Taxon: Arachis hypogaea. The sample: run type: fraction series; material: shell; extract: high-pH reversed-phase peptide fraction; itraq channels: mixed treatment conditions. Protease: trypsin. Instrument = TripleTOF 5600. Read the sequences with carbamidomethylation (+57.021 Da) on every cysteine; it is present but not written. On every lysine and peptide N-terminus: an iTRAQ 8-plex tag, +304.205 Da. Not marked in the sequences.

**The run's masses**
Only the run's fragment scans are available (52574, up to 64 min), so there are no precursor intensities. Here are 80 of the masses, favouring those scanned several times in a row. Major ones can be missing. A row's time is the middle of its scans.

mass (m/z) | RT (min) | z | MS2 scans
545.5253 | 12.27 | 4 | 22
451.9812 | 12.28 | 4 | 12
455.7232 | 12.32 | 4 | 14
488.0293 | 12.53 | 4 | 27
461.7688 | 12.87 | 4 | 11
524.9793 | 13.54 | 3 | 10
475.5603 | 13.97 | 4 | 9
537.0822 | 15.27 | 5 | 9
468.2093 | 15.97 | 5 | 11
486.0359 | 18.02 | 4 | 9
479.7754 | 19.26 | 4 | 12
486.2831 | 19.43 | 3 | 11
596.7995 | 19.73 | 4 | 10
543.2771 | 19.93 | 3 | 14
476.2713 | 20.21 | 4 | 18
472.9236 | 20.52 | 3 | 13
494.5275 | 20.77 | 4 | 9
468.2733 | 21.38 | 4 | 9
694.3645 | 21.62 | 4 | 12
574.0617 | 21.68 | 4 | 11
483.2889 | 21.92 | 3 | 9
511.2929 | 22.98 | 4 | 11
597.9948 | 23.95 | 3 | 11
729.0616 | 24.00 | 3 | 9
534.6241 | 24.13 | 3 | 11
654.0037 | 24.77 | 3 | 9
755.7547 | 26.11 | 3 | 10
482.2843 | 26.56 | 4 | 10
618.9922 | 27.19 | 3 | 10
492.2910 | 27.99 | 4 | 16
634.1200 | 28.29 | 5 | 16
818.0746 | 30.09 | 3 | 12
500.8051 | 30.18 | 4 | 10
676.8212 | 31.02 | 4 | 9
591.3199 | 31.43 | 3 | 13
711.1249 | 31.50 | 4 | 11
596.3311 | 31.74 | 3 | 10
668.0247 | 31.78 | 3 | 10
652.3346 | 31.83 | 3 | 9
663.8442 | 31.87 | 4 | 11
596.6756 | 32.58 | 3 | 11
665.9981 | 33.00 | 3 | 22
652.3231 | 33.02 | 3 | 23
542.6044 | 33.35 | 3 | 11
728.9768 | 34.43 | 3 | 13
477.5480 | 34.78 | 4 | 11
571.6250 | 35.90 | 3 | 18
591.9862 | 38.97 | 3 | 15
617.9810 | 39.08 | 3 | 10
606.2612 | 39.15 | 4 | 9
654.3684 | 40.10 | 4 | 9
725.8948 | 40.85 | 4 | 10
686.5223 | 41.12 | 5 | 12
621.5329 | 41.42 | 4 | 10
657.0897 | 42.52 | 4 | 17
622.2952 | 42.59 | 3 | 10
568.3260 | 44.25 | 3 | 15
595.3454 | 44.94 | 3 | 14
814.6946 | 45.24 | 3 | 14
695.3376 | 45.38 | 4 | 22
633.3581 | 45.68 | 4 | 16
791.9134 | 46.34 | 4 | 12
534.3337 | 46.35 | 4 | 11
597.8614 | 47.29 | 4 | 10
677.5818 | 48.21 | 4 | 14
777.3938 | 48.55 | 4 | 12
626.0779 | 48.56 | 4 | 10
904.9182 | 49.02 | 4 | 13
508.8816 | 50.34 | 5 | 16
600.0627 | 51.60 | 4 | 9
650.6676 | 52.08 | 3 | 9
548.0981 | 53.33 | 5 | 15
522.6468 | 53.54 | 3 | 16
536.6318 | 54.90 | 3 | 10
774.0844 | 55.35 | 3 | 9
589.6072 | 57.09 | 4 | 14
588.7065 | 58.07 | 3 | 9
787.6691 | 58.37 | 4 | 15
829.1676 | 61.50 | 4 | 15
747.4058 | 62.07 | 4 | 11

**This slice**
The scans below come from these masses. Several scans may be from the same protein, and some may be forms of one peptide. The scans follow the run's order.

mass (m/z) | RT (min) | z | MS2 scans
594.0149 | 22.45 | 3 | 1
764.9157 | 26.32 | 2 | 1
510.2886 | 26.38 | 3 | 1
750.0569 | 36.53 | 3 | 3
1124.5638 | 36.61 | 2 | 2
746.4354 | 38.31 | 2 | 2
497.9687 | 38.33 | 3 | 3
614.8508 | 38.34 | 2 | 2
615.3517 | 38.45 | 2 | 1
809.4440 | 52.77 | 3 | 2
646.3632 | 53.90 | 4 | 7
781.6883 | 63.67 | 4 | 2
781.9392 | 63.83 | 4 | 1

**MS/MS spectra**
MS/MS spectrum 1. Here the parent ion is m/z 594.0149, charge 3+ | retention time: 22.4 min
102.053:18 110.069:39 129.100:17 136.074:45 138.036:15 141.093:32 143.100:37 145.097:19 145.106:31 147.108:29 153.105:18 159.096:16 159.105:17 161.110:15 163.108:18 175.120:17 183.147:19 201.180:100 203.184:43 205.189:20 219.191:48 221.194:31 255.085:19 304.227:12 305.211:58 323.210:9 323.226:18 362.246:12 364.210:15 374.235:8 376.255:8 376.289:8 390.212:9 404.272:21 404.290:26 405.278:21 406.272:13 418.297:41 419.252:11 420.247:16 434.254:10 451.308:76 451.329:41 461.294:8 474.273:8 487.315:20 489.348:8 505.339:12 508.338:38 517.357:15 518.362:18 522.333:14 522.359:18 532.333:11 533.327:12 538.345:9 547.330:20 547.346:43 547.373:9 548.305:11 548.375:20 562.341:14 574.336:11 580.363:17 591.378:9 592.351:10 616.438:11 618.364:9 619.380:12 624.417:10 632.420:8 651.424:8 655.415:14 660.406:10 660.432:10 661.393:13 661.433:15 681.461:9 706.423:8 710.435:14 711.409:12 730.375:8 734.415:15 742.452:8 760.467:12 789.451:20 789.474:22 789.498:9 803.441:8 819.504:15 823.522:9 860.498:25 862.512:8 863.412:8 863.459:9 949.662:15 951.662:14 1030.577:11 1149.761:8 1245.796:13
Best candidate: IEIEAPLSTAK
Certainty: probable
Runners-up: -
Fragment matches:
547.346	b2
451.329	y1
418.297	b1
860.498	b5
789.474	b4
522.359	y2
710.435	y4
505.339	y2-NH3
660.432	b3
823.522	y5
632.420	a3

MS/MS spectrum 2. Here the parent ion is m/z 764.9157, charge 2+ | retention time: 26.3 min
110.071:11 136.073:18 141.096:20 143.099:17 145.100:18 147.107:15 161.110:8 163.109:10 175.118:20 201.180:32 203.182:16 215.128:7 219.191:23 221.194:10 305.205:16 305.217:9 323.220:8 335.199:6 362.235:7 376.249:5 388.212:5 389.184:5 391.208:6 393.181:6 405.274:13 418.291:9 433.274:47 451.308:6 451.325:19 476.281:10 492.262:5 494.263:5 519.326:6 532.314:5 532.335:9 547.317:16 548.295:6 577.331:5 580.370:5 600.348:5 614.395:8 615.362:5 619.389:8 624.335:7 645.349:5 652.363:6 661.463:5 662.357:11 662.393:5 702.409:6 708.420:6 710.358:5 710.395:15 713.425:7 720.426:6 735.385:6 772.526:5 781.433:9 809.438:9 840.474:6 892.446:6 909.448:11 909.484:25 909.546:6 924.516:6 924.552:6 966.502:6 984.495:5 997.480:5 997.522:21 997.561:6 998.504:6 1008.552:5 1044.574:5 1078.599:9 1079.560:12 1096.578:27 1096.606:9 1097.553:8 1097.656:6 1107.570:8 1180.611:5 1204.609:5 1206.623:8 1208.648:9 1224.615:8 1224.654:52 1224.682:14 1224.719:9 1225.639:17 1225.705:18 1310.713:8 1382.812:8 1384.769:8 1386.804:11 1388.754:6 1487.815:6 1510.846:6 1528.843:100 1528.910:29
Best candidate: QVSTFGLSMVR
Certainty: secure
Runners-up: -
Fragment matches:
1528.843	p
433.274	b1
1096.578	y10
997.522	y9
175.118	y1
405.274	a1
1079.560	y10-NH3
662.357	y6
532.335	b2
809.438	y7
720.426	b4
702.409	b4-H2O
924.516	b6
645.349	y6-NH3
492.262	y4

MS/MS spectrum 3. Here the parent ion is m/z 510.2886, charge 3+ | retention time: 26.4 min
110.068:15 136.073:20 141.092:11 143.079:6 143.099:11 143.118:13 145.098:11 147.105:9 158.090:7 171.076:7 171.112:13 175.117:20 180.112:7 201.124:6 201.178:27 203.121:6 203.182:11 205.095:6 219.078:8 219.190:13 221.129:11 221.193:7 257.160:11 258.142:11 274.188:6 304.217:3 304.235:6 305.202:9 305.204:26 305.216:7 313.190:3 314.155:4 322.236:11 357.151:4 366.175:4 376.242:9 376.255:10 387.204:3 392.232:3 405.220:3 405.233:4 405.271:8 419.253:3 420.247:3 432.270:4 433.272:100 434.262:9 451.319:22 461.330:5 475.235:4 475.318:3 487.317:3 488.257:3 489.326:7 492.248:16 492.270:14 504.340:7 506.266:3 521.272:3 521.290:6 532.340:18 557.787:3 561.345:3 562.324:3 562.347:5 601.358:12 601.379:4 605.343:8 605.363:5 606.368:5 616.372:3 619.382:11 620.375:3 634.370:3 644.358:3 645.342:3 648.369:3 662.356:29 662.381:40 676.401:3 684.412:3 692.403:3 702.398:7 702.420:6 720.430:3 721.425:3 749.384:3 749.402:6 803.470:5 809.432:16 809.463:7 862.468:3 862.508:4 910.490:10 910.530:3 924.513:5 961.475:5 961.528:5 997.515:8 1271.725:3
Same neutral mass as scan 2, in a different charge state and at about the same time. Recurring here: scan 2's b1, b2, b4, b6, y1, y6, y7 and y9.
Best candidate: QVSTFGLSMVR
Certainty: secure
Runners-up: -
Fragment matches:
433.272	b1
662.356	y6
175.117	y1
532.340	b2
809.432	y7
601.358	b3-H2O
257.160	y2-NH3
619.382	b3
910.490	y8
997.515	y9
405.271	a1
605.343	y5
702.398	b4-H2O
158.090	y1-NH3
504.340	a2
274.188	y2
203.121	y3++
924.513	b6
475.235	y4-NH3
405.233	y3
405.220	y7++
645.342	y6-NH3
644.358	y6-H2O
720.430	b4

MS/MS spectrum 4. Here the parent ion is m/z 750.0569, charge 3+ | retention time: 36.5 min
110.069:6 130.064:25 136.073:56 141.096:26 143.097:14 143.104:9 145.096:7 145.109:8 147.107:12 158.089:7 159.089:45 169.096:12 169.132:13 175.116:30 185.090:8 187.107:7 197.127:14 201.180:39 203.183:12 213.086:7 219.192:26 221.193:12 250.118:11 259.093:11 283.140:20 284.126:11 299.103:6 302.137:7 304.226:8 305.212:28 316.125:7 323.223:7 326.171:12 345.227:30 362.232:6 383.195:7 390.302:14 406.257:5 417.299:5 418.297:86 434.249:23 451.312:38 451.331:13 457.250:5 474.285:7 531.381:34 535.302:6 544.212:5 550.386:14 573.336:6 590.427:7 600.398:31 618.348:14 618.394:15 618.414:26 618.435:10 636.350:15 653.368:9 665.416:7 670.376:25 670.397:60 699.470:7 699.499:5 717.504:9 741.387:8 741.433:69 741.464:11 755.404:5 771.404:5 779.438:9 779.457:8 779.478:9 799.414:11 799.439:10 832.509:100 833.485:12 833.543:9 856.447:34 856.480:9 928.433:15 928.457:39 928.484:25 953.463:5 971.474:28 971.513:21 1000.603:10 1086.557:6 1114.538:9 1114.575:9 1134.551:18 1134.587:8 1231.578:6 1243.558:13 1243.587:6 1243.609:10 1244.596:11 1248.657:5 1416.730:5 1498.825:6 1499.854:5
Best candidate: LLSVDPANYDDAPVEGIR
Certainty: secure
Runners-up: -
Fragment matches:
832.509	b5
418.297	b1
741.433	y7
670.397	y6
136.073	imm Y
856.447	y8
531.381	b2
600.398	b3-H2O
345.227	y3
175.116	y1
971.474	y9
305.212	cleaved tag
618.414	b3
283.140	int(PAN)
1134.551	y10
390.302	a1
197.127	int(PV)
169.132	int(PV-CO)
169.096	int(PA)
326.171	int(PVE)
284.126	int(DPA)
1000.603	b7
653.368	y6-NH3
302.137	int(SVD)
699.470	b4-H2O
158.089	y1-NH3
383.195	int(VDPA)
213.086	int(DP)
590.427	a3
187.107	int(SV)
1231.578	y11-NH3
573.336	y5
953.463	y9-H2O

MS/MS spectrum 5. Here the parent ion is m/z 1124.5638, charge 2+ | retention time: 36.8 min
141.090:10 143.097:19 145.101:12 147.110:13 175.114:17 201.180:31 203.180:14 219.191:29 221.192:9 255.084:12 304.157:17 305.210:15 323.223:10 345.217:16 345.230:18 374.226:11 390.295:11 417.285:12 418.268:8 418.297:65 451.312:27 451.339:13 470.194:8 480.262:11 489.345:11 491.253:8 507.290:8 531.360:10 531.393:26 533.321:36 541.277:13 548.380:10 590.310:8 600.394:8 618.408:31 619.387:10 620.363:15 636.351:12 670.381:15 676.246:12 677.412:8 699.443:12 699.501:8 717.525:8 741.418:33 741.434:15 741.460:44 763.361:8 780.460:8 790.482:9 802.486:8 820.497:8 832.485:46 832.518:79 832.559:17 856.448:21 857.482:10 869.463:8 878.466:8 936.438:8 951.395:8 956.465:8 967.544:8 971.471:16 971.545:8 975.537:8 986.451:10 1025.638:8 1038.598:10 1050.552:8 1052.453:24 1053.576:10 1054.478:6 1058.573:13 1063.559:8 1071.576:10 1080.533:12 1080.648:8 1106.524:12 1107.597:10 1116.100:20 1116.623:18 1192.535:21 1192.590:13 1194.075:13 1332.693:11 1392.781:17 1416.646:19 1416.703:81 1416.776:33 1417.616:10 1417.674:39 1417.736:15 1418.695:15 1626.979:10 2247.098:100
Same neutral mass as scan 4, at another charge and at about the same time. Shared peaks include scan 4's b1, b3, b5, y3, y6, y7, y8 and y9.
Best candidate: LLSVDPANYDDAPVEGIR
Certainty: probable
Runners-up: -
Fragment matches:
1416.703	y13
832.518	b5
418.297	b1
741.418	y7
618.408	b3
856.448	y8
1116.100	p-NH3++
345.230	y3
971.471	y9
670.381	y6
305.210	cleaved tag
390.295	a1
600.394	b3-H2O

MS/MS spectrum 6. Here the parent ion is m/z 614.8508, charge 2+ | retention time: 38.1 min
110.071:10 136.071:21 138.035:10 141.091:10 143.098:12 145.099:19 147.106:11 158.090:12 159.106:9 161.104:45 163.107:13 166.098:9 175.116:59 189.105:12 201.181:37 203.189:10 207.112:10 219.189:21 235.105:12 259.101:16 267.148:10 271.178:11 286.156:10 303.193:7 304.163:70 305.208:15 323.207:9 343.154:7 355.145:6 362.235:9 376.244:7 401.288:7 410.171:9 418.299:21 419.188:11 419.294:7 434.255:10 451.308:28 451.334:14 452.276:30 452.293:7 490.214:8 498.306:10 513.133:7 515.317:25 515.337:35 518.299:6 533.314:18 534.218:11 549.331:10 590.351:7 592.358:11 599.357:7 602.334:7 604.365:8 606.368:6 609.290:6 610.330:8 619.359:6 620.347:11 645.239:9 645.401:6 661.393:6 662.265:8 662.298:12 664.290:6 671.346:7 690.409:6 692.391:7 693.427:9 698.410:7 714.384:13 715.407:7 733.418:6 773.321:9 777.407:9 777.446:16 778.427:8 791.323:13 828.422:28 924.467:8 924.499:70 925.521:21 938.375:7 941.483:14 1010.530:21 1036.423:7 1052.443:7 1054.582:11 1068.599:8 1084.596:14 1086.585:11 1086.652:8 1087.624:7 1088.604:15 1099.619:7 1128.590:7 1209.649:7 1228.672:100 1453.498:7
Best candidate: unknown

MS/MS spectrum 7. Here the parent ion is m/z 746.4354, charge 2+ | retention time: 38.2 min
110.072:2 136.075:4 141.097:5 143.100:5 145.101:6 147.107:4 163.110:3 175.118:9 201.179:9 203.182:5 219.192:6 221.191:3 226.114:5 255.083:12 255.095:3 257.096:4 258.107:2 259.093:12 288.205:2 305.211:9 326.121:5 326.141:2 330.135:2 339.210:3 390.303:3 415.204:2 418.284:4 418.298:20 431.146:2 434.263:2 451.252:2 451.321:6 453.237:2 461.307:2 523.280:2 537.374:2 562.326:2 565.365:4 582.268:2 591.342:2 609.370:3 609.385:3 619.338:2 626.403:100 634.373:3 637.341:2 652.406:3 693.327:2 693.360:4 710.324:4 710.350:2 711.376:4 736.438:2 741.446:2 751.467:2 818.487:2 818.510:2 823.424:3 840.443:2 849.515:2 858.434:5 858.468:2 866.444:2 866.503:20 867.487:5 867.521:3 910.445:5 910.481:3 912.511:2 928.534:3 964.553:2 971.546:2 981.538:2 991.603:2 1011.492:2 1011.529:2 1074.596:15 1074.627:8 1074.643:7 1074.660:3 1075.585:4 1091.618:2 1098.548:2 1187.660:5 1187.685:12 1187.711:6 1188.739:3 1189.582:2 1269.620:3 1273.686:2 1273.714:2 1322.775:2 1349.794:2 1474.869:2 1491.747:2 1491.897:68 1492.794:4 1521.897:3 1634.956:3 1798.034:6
Best candidate: IFSVDPQILR
Certainty: secure
Runners-up: -
Fragment matches:
626.403	y5
1491.897	p
418.298	b1
866.503	b5
1074.596	y9
175.118	y1
1187.660	b8-NH3
565.365	b2
390.303	a1
609.370	y5-NH3
652.406	b3
751.467	b4
537.374	a2
288.205	y2
1091.618	b7

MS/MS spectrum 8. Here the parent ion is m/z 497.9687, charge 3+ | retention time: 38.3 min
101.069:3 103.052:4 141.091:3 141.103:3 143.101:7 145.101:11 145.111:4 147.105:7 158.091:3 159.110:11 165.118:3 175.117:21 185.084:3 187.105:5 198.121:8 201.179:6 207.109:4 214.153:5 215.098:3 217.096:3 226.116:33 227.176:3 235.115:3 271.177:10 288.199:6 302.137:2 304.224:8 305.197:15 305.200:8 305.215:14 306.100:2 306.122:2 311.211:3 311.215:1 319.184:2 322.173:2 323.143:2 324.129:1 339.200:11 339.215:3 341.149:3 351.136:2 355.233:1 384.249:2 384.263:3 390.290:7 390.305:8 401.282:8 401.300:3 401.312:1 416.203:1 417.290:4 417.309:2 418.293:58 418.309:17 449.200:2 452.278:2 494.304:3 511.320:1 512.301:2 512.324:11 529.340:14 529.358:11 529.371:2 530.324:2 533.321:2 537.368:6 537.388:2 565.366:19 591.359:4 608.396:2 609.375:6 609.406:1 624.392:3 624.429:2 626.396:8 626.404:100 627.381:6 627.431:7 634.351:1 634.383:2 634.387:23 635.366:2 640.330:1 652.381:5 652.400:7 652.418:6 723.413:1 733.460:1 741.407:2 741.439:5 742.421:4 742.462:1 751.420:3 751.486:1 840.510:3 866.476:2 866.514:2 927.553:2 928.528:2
The same neutral mass as scan 7, in a different charge state and at about the same time. Shared peaks include that scan's b1, b2, b3, y1, y2 and y5.
Best candidate: IFSVDPQILR
Certainty: secure
Runners-up: -
Fragment matches:
418.293	b1
634.387	b3-H2O
175.117	y1
565.366	b2
529.340	y4
512.324	y4-NH3
339.200	int(PQI)
271.177	y2-NH3
401.282	y3
390.305	a1
626.396	y5
652.400	b3
288.199	y2
609.375	y5-NH3
537.368	a2
741.439	y6
624.392	a3
384.263	y3-NH3
158.091	y1-NH3
101.069	imm Q
840.510	y7
866.476	b5
449.200	int(FSVD)
355.233	int(QIL)
733.460	b4-H2O
723.413	y6-H2O

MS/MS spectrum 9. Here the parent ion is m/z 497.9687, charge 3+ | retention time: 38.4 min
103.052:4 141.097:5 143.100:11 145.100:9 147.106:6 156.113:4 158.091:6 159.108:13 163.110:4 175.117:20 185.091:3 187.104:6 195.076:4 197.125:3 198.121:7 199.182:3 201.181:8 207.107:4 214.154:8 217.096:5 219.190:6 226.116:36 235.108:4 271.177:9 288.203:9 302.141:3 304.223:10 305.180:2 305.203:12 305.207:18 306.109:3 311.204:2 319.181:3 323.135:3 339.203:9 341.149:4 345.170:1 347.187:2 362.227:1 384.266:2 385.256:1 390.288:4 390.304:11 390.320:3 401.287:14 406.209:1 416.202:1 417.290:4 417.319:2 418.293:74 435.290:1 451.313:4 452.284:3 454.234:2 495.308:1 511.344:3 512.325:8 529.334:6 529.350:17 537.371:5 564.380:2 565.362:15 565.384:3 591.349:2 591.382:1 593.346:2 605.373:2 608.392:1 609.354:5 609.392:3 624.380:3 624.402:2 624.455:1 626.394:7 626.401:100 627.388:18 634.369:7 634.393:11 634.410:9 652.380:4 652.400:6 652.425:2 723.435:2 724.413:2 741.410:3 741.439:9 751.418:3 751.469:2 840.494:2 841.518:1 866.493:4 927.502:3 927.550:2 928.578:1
The same precursor as scan 8 and at about the same time. Recurring here: that scan's b5, y1, y2, y3, y4, y5, y6 and y7.
Best candidate: IFSVDPQILR
Certainty: secure
Runners-up: -
Fragment matches:
626.401	y5
418.293	b1
175.117	y1
529.350	y4
565.362	b2
401.287	y3
634.393	b3-H2O
390.304	a1
741.439	y6
271.177	y2-NH3
288.203	y2
339.203	int(PQI)
512.325	y4-NH3
158.091	y1-NH3
652.400	b3
537.371	a2
217.096	int(FS-H2O)
866.493	b5
341.149	int(DPQ)
235.108	int(FS)
452.284	int(PQIL)
840.494	y7
751.469	b4
384.266	y3-NH3
624.402	a3

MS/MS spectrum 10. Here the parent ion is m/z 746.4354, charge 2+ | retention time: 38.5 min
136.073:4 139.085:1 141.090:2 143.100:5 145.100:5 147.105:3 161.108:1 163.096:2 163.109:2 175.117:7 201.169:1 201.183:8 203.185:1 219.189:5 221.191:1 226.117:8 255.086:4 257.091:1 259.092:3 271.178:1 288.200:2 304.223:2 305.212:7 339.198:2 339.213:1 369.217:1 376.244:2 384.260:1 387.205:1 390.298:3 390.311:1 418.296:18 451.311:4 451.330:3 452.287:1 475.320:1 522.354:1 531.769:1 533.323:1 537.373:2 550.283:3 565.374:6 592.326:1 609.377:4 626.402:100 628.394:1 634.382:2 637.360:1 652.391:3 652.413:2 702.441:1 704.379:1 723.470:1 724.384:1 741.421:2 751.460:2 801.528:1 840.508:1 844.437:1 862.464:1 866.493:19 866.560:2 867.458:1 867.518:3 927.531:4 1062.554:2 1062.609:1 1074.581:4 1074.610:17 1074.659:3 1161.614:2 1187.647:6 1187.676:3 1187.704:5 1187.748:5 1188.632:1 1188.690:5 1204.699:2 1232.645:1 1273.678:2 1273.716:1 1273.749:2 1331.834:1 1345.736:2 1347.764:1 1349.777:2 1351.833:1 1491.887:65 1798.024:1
The same precursor as scan 7 and at about the same time. Recurring here: scan 7's b2, b3, b4, b5, y1, y2, y5 and y9.
Best candidate: IFSVDPQILR
Certainty: secure
Runners-up: -
Fragment matches:
626.402	y5
1491.887	p
866.493	b5
418.296	b1
226.117	int(PQ)
305.212	cleaved tag
175.117	y1
1187.647	b8-NH3
565.374	b2
609.377	y5-NH3
1074.581	y9
927.531	y8
652.391	b3
390.298	a1
537.373	a2
741.421	y6
751.460	b4
634.382	b3-H2O
1204.699	b8
288.200	y2
271.178	y2-NH3
840.508	y7
723.470	a4
452.287	int(PQIL)
384.260	y3-NH3

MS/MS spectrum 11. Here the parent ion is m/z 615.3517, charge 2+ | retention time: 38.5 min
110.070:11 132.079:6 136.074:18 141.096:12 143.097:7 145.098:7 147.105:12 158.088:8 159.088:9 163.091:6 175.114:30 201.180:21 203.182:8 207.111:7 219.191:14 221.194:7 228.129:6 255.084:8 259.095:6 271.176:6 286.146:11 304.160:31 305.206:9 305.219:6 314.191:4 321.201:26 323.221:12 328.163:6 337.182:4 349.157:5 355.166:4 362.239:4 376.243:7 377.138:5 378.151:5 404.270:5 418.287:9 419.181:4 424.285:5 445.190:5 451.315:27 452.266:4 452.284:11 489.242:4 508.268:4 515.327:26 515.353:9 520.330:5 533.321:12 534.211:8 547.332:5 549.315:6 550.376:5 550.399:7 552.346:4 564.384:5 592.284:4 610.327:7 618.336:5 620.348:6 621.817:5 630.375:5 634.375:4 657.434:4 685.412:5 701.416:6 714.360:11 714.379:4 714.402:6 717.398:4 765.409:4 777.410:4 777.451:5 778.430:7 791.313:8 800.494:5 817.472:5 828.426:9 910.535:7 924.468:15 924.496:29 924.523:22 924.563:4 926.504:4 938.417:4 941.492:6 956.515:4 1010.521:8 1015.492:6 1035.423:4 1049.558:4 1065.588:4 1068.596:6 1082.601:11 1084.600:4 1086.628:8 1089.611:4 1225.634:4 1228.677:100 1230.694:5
Best candidate: FFDNILR selected as M+1
Certainty: outside chance
Runners-up: -
Fragment matches:
515.327	y4
924.468	b5-NH3
452.284	b1
828.426	b4
271.176	y2-NH3
941.492	b5
424.285	a1
777.410	y6
714.379	b3

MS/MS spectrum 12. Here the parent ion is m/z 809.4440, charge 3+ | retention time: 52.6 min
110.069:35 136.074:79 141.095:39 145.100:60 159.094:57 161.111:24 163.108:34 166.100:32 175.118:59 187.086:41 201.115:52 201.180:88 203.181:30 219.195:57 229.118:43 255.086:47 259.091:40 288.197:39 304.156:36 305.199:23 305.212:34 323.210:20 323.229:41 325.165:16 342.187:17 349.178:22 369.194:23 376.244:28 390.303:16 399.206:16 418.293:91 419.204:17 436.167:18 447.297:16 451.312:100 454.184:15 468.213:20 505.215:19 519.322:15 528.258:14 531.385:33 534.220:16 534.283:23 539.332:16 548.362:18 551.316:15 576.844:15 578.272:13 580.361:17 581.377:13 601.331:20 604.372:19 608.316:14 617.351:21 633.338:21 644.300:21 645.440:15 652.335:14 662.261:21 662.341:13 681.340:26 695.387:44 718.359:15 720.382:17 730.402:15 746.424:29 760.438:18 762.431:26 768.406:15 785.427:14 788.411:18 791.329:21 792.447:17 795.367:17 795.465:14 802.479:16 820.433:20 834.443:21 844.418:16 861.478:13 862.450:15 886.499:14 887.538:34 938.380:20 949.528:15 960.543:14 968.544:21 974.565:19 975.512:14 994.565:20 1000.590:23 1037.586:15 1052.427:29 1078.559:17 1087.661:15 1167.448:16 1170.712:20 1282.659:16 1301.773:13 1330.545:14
Best candidate: ILNNQLTSLMWIDEK
Certainty: secure
Runners-up: -
Fragment matches:
451.312	y1
418.293	b1
159.094	imm W
695.387	y3
887.538	b5
305.212	cleaved tag
531.385	b2
1000.590	b6
834.443	y11++
994.565	y5
580.361	y2
390.303	a1
1301.773	b9

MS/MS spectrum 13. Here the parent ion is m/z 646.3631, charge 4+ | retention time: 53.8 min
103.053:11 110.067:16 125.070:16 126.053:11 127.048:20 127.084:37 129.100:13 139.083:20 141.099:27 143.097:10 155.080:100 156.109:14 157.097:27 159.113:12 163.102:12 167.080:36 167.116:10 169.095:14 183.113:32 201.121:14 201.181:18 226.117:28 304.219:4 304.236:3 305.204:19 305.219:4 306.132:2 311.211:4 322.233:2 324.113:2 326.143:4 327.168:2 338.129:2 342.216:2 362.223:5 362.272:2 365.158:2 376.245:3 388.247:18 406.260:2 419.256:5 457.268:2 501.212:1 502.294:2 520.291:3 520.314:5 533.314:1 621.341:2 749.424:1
Best candidate: unassigned

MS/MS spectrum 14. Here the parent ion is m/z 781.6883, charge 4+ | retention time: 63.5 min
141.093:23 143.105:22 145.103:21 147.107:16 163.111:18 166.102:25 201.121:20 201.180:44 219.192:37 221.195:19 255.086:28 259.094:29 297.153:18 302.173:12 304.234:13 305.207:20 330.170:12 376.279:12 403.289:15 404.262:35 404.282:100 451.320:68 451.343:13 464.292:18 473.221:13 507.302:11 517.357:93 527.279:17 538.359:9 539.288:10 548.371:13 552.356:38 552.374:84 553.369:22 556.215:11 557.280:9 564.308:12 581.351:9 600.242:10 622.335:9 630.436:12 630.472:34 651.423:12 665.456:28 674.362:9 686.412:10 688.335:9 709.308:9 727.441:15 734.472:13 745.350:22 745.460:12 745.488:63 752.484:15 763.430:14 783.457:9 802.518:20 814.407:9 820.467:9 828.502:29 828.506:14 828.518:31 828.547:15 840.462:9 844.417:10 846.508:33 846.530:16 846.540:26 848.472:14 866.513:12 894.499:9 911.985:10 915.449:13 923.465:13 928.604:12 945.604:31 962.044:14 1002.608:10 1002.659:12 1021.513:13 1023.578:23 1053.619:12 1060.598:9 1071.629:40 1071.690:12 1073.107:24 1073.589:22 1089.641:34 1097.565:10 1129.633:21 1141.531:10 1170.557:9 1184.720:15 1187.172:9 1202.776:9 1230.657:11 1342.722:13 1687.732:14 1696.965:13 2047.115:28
Best candidate: VILDTVGSIVQESERDVLNSLTK
Certainty: secure
Runners-up: -
Fragment matches:
404.282	b1
517.357	b2
552.374	y2
451.320	y1
745.488	b4
1071.629	b8-H2O
1089.641	b8
828.518	b5-H2O
945.604	b6
665.456	y3
1073.107	b17++
1129.633	b18++
846.530	b5
1184.720	b9-H2O
752.484	y4
734.472	y4-H2O
866.513	y5
302.173	int(SLT)
330.170	int(LDT)
376.279	a1
1002.608	b7
911.985	y13++
783.457	y11++

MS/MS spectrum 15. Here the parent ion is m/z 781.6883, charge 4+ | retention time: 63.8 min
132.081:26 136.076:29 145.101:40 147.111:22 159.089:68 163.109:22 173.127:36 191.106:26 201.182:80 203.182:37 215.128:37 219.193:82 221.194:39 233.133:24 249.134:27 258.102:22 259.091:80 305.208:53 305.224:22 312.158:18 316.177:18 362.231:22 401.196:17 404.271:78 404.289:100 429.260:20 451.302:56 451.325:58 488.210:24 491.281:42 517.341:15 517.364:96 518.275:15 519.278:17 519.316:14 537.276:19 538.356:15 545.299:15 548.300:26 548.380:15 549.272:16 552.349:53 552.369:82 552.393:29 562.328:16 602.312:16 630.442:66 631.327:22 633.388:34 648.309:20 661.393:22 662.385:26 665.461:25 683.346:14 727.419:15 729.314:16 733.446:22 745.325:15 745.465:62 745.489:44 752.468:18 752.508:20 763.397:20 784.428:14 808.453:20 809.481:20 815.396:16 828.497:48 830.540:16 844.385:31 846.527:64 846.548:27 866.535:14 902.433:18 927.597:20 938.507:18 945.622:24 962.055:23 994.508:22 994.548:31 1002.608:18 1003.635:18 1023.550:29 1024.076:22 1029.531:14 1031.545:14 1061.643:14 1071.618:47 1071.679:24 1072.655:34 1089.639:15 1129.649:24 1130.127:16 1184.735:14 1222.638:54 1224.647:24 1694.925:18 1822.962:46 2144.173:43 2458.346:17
The same precursor as scan 14 and at about the same time. The peaks in common include scan 14's b5, b7, b8, b18++, y1, y2, y3 and y4.
Best candidate: VILDTVGSIVQESERDVLNSLTK
Certainty: secure
Runners-up: -
Fragment matches:
404.289	b1
517.364	b2
552.369	y2
630.442	b3
846.527	b5
745.465	b4
451.325	y1
828.497	b5-H2O
1071.618	b8-H2O
1822.962	y13
1023.550	b16++
665.461	y3
488.210	int(SERD)
1129.649	b18++
927.597	b6-H2O
752.468	y4
1002.608	b7
1694.925	y12
1089.639	b8
1184.735	b9-H2O
866.535	y5
1061.643	y7-NH3

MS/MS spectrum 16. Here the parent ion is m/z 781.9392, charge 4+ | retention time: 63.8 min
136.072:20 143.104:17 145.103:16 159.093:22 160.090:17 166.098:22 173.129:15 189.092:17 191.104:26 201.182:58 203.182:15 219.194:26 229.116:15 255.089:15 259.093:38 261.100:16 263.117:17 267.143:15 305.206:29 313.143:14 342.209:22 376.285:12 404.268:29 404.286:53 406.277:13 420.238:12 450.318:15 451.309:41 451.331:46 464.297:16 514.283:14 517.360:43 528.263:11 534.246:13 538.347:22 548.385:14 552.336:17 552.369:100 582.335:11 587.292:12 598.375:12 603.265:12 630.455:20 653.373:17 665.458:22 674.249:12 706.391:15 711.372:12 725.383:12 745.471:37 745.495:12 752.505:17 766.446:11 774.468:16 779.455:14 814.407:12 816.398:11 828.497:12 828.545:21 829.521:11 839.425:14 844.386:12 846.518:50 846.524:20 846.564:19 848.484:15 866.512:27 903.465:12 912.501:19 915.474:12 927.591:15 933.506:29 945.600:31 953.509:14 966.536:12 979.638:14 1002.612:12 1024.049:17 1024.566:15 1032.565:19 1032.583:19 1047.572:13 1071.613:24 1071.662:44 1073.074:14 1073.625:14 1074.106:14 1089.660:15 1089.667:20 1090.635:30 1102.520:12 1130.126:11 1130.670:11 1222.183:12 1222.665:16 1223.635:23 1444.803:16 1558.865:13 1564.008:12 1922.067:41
Compared with scan 14, the neutral mass is about 1.00 Da heavier. Shared peaks include that scan's b4, b5, b6, b7, b8, y2, y3 and y5. Moved by the same mass, divided by the ion's charge: that scan's b18++ to 1130.126, y13++ to 912.501.
Best candidate: VILDTVGSIVQ(deam)ESERDVLNSLTK
Certainty: probable
Runners-up: -
Fragment matches:
552.369	y2
404.286	b1
517.360	b2
745.471	b4
945.600	b6
866.512	y5
665.458	y3
630.455	b3
846.524	b5
912.501	y13++
1024.049	b16++
927.591	b6-H2O
1089.660	b8
953.509	y14-NH3++
966.536	b15++
376.285	a1
828.497	b5-H2O
903.465	y13-H2O++
1002.612	b7
1130.126	b18++

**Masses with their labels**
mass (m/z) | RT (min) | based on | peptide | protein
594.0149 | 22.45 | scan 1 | IEIEAPLSTAK | 5-oxoprolinase (A0A444WYV4)
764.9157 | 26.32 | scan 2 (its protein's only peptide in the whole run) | QVSTFGLSMVR | phosphoenolpyruvate carboxylase (A0A445ACW6) (rests on one peptide)
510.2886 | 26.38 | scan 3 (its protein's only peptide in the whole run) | QVSTFGLSMVR | phosphoenolpyruvate carboxylase (A0A445ACW6) (rests on one peptide)
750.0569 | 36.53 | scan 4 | LLSVDPANYDDAPVEGIR | 5-oxoprolinase (A0A444WYV4)
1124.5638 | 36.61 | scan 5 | LLSVDPANYDDAPVEGIR | 5-oxoprolinase (A0A444WYV4)
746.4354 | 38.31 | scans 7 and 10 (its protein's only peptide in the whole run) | IFSVDPQILR | glucan endo-1,3-beta-D-glucosidase (A0A445DA68) (rests on one peptide)
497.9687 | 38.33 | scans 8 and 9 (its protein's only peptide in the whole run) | IFSVDPQILR | glucan endo-1,3-beta-D-glucosidase (A0A445DA68) (rests on one peptide)
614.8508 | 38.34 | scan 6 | not assigned | -
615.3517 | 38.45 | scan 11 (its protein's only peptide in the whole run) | FFDNILR selected as M+1 (only a guess) | Exonuclease domain-containing protein (A0A445ET00), if the peptide is right (rests on one peptide)
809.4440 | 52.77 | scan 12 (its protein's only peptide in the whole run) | ILNNQLTSLMWIDEK | Nucleoporin NSP1-like C-terminal domain-containing protein (A0A445CV67) (rests on one peptide)
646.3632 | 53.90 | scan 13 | not assigned | -
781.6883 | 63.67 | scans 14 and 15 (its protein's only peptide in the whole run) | VILDTVGSIVQESERDVLNSLTK | DUF1350 domain-containing protein (A0A445CX02) (rests on one peptide)
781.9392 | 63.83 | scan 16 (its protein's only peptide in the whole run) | VILDTVGSIVQ(deam)ESERDVLNSLTK | DUF1350 domain-containing protein (A0A445CX02) (rests on one peptide)

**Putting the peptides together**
- Scans 1, 4 and 5: 2 peptides of 5-oxoprolinase (Ahy_B10g101217, A0A444WYV4). These scans cover residues 37-54 and 722-732 of its 1271 residues.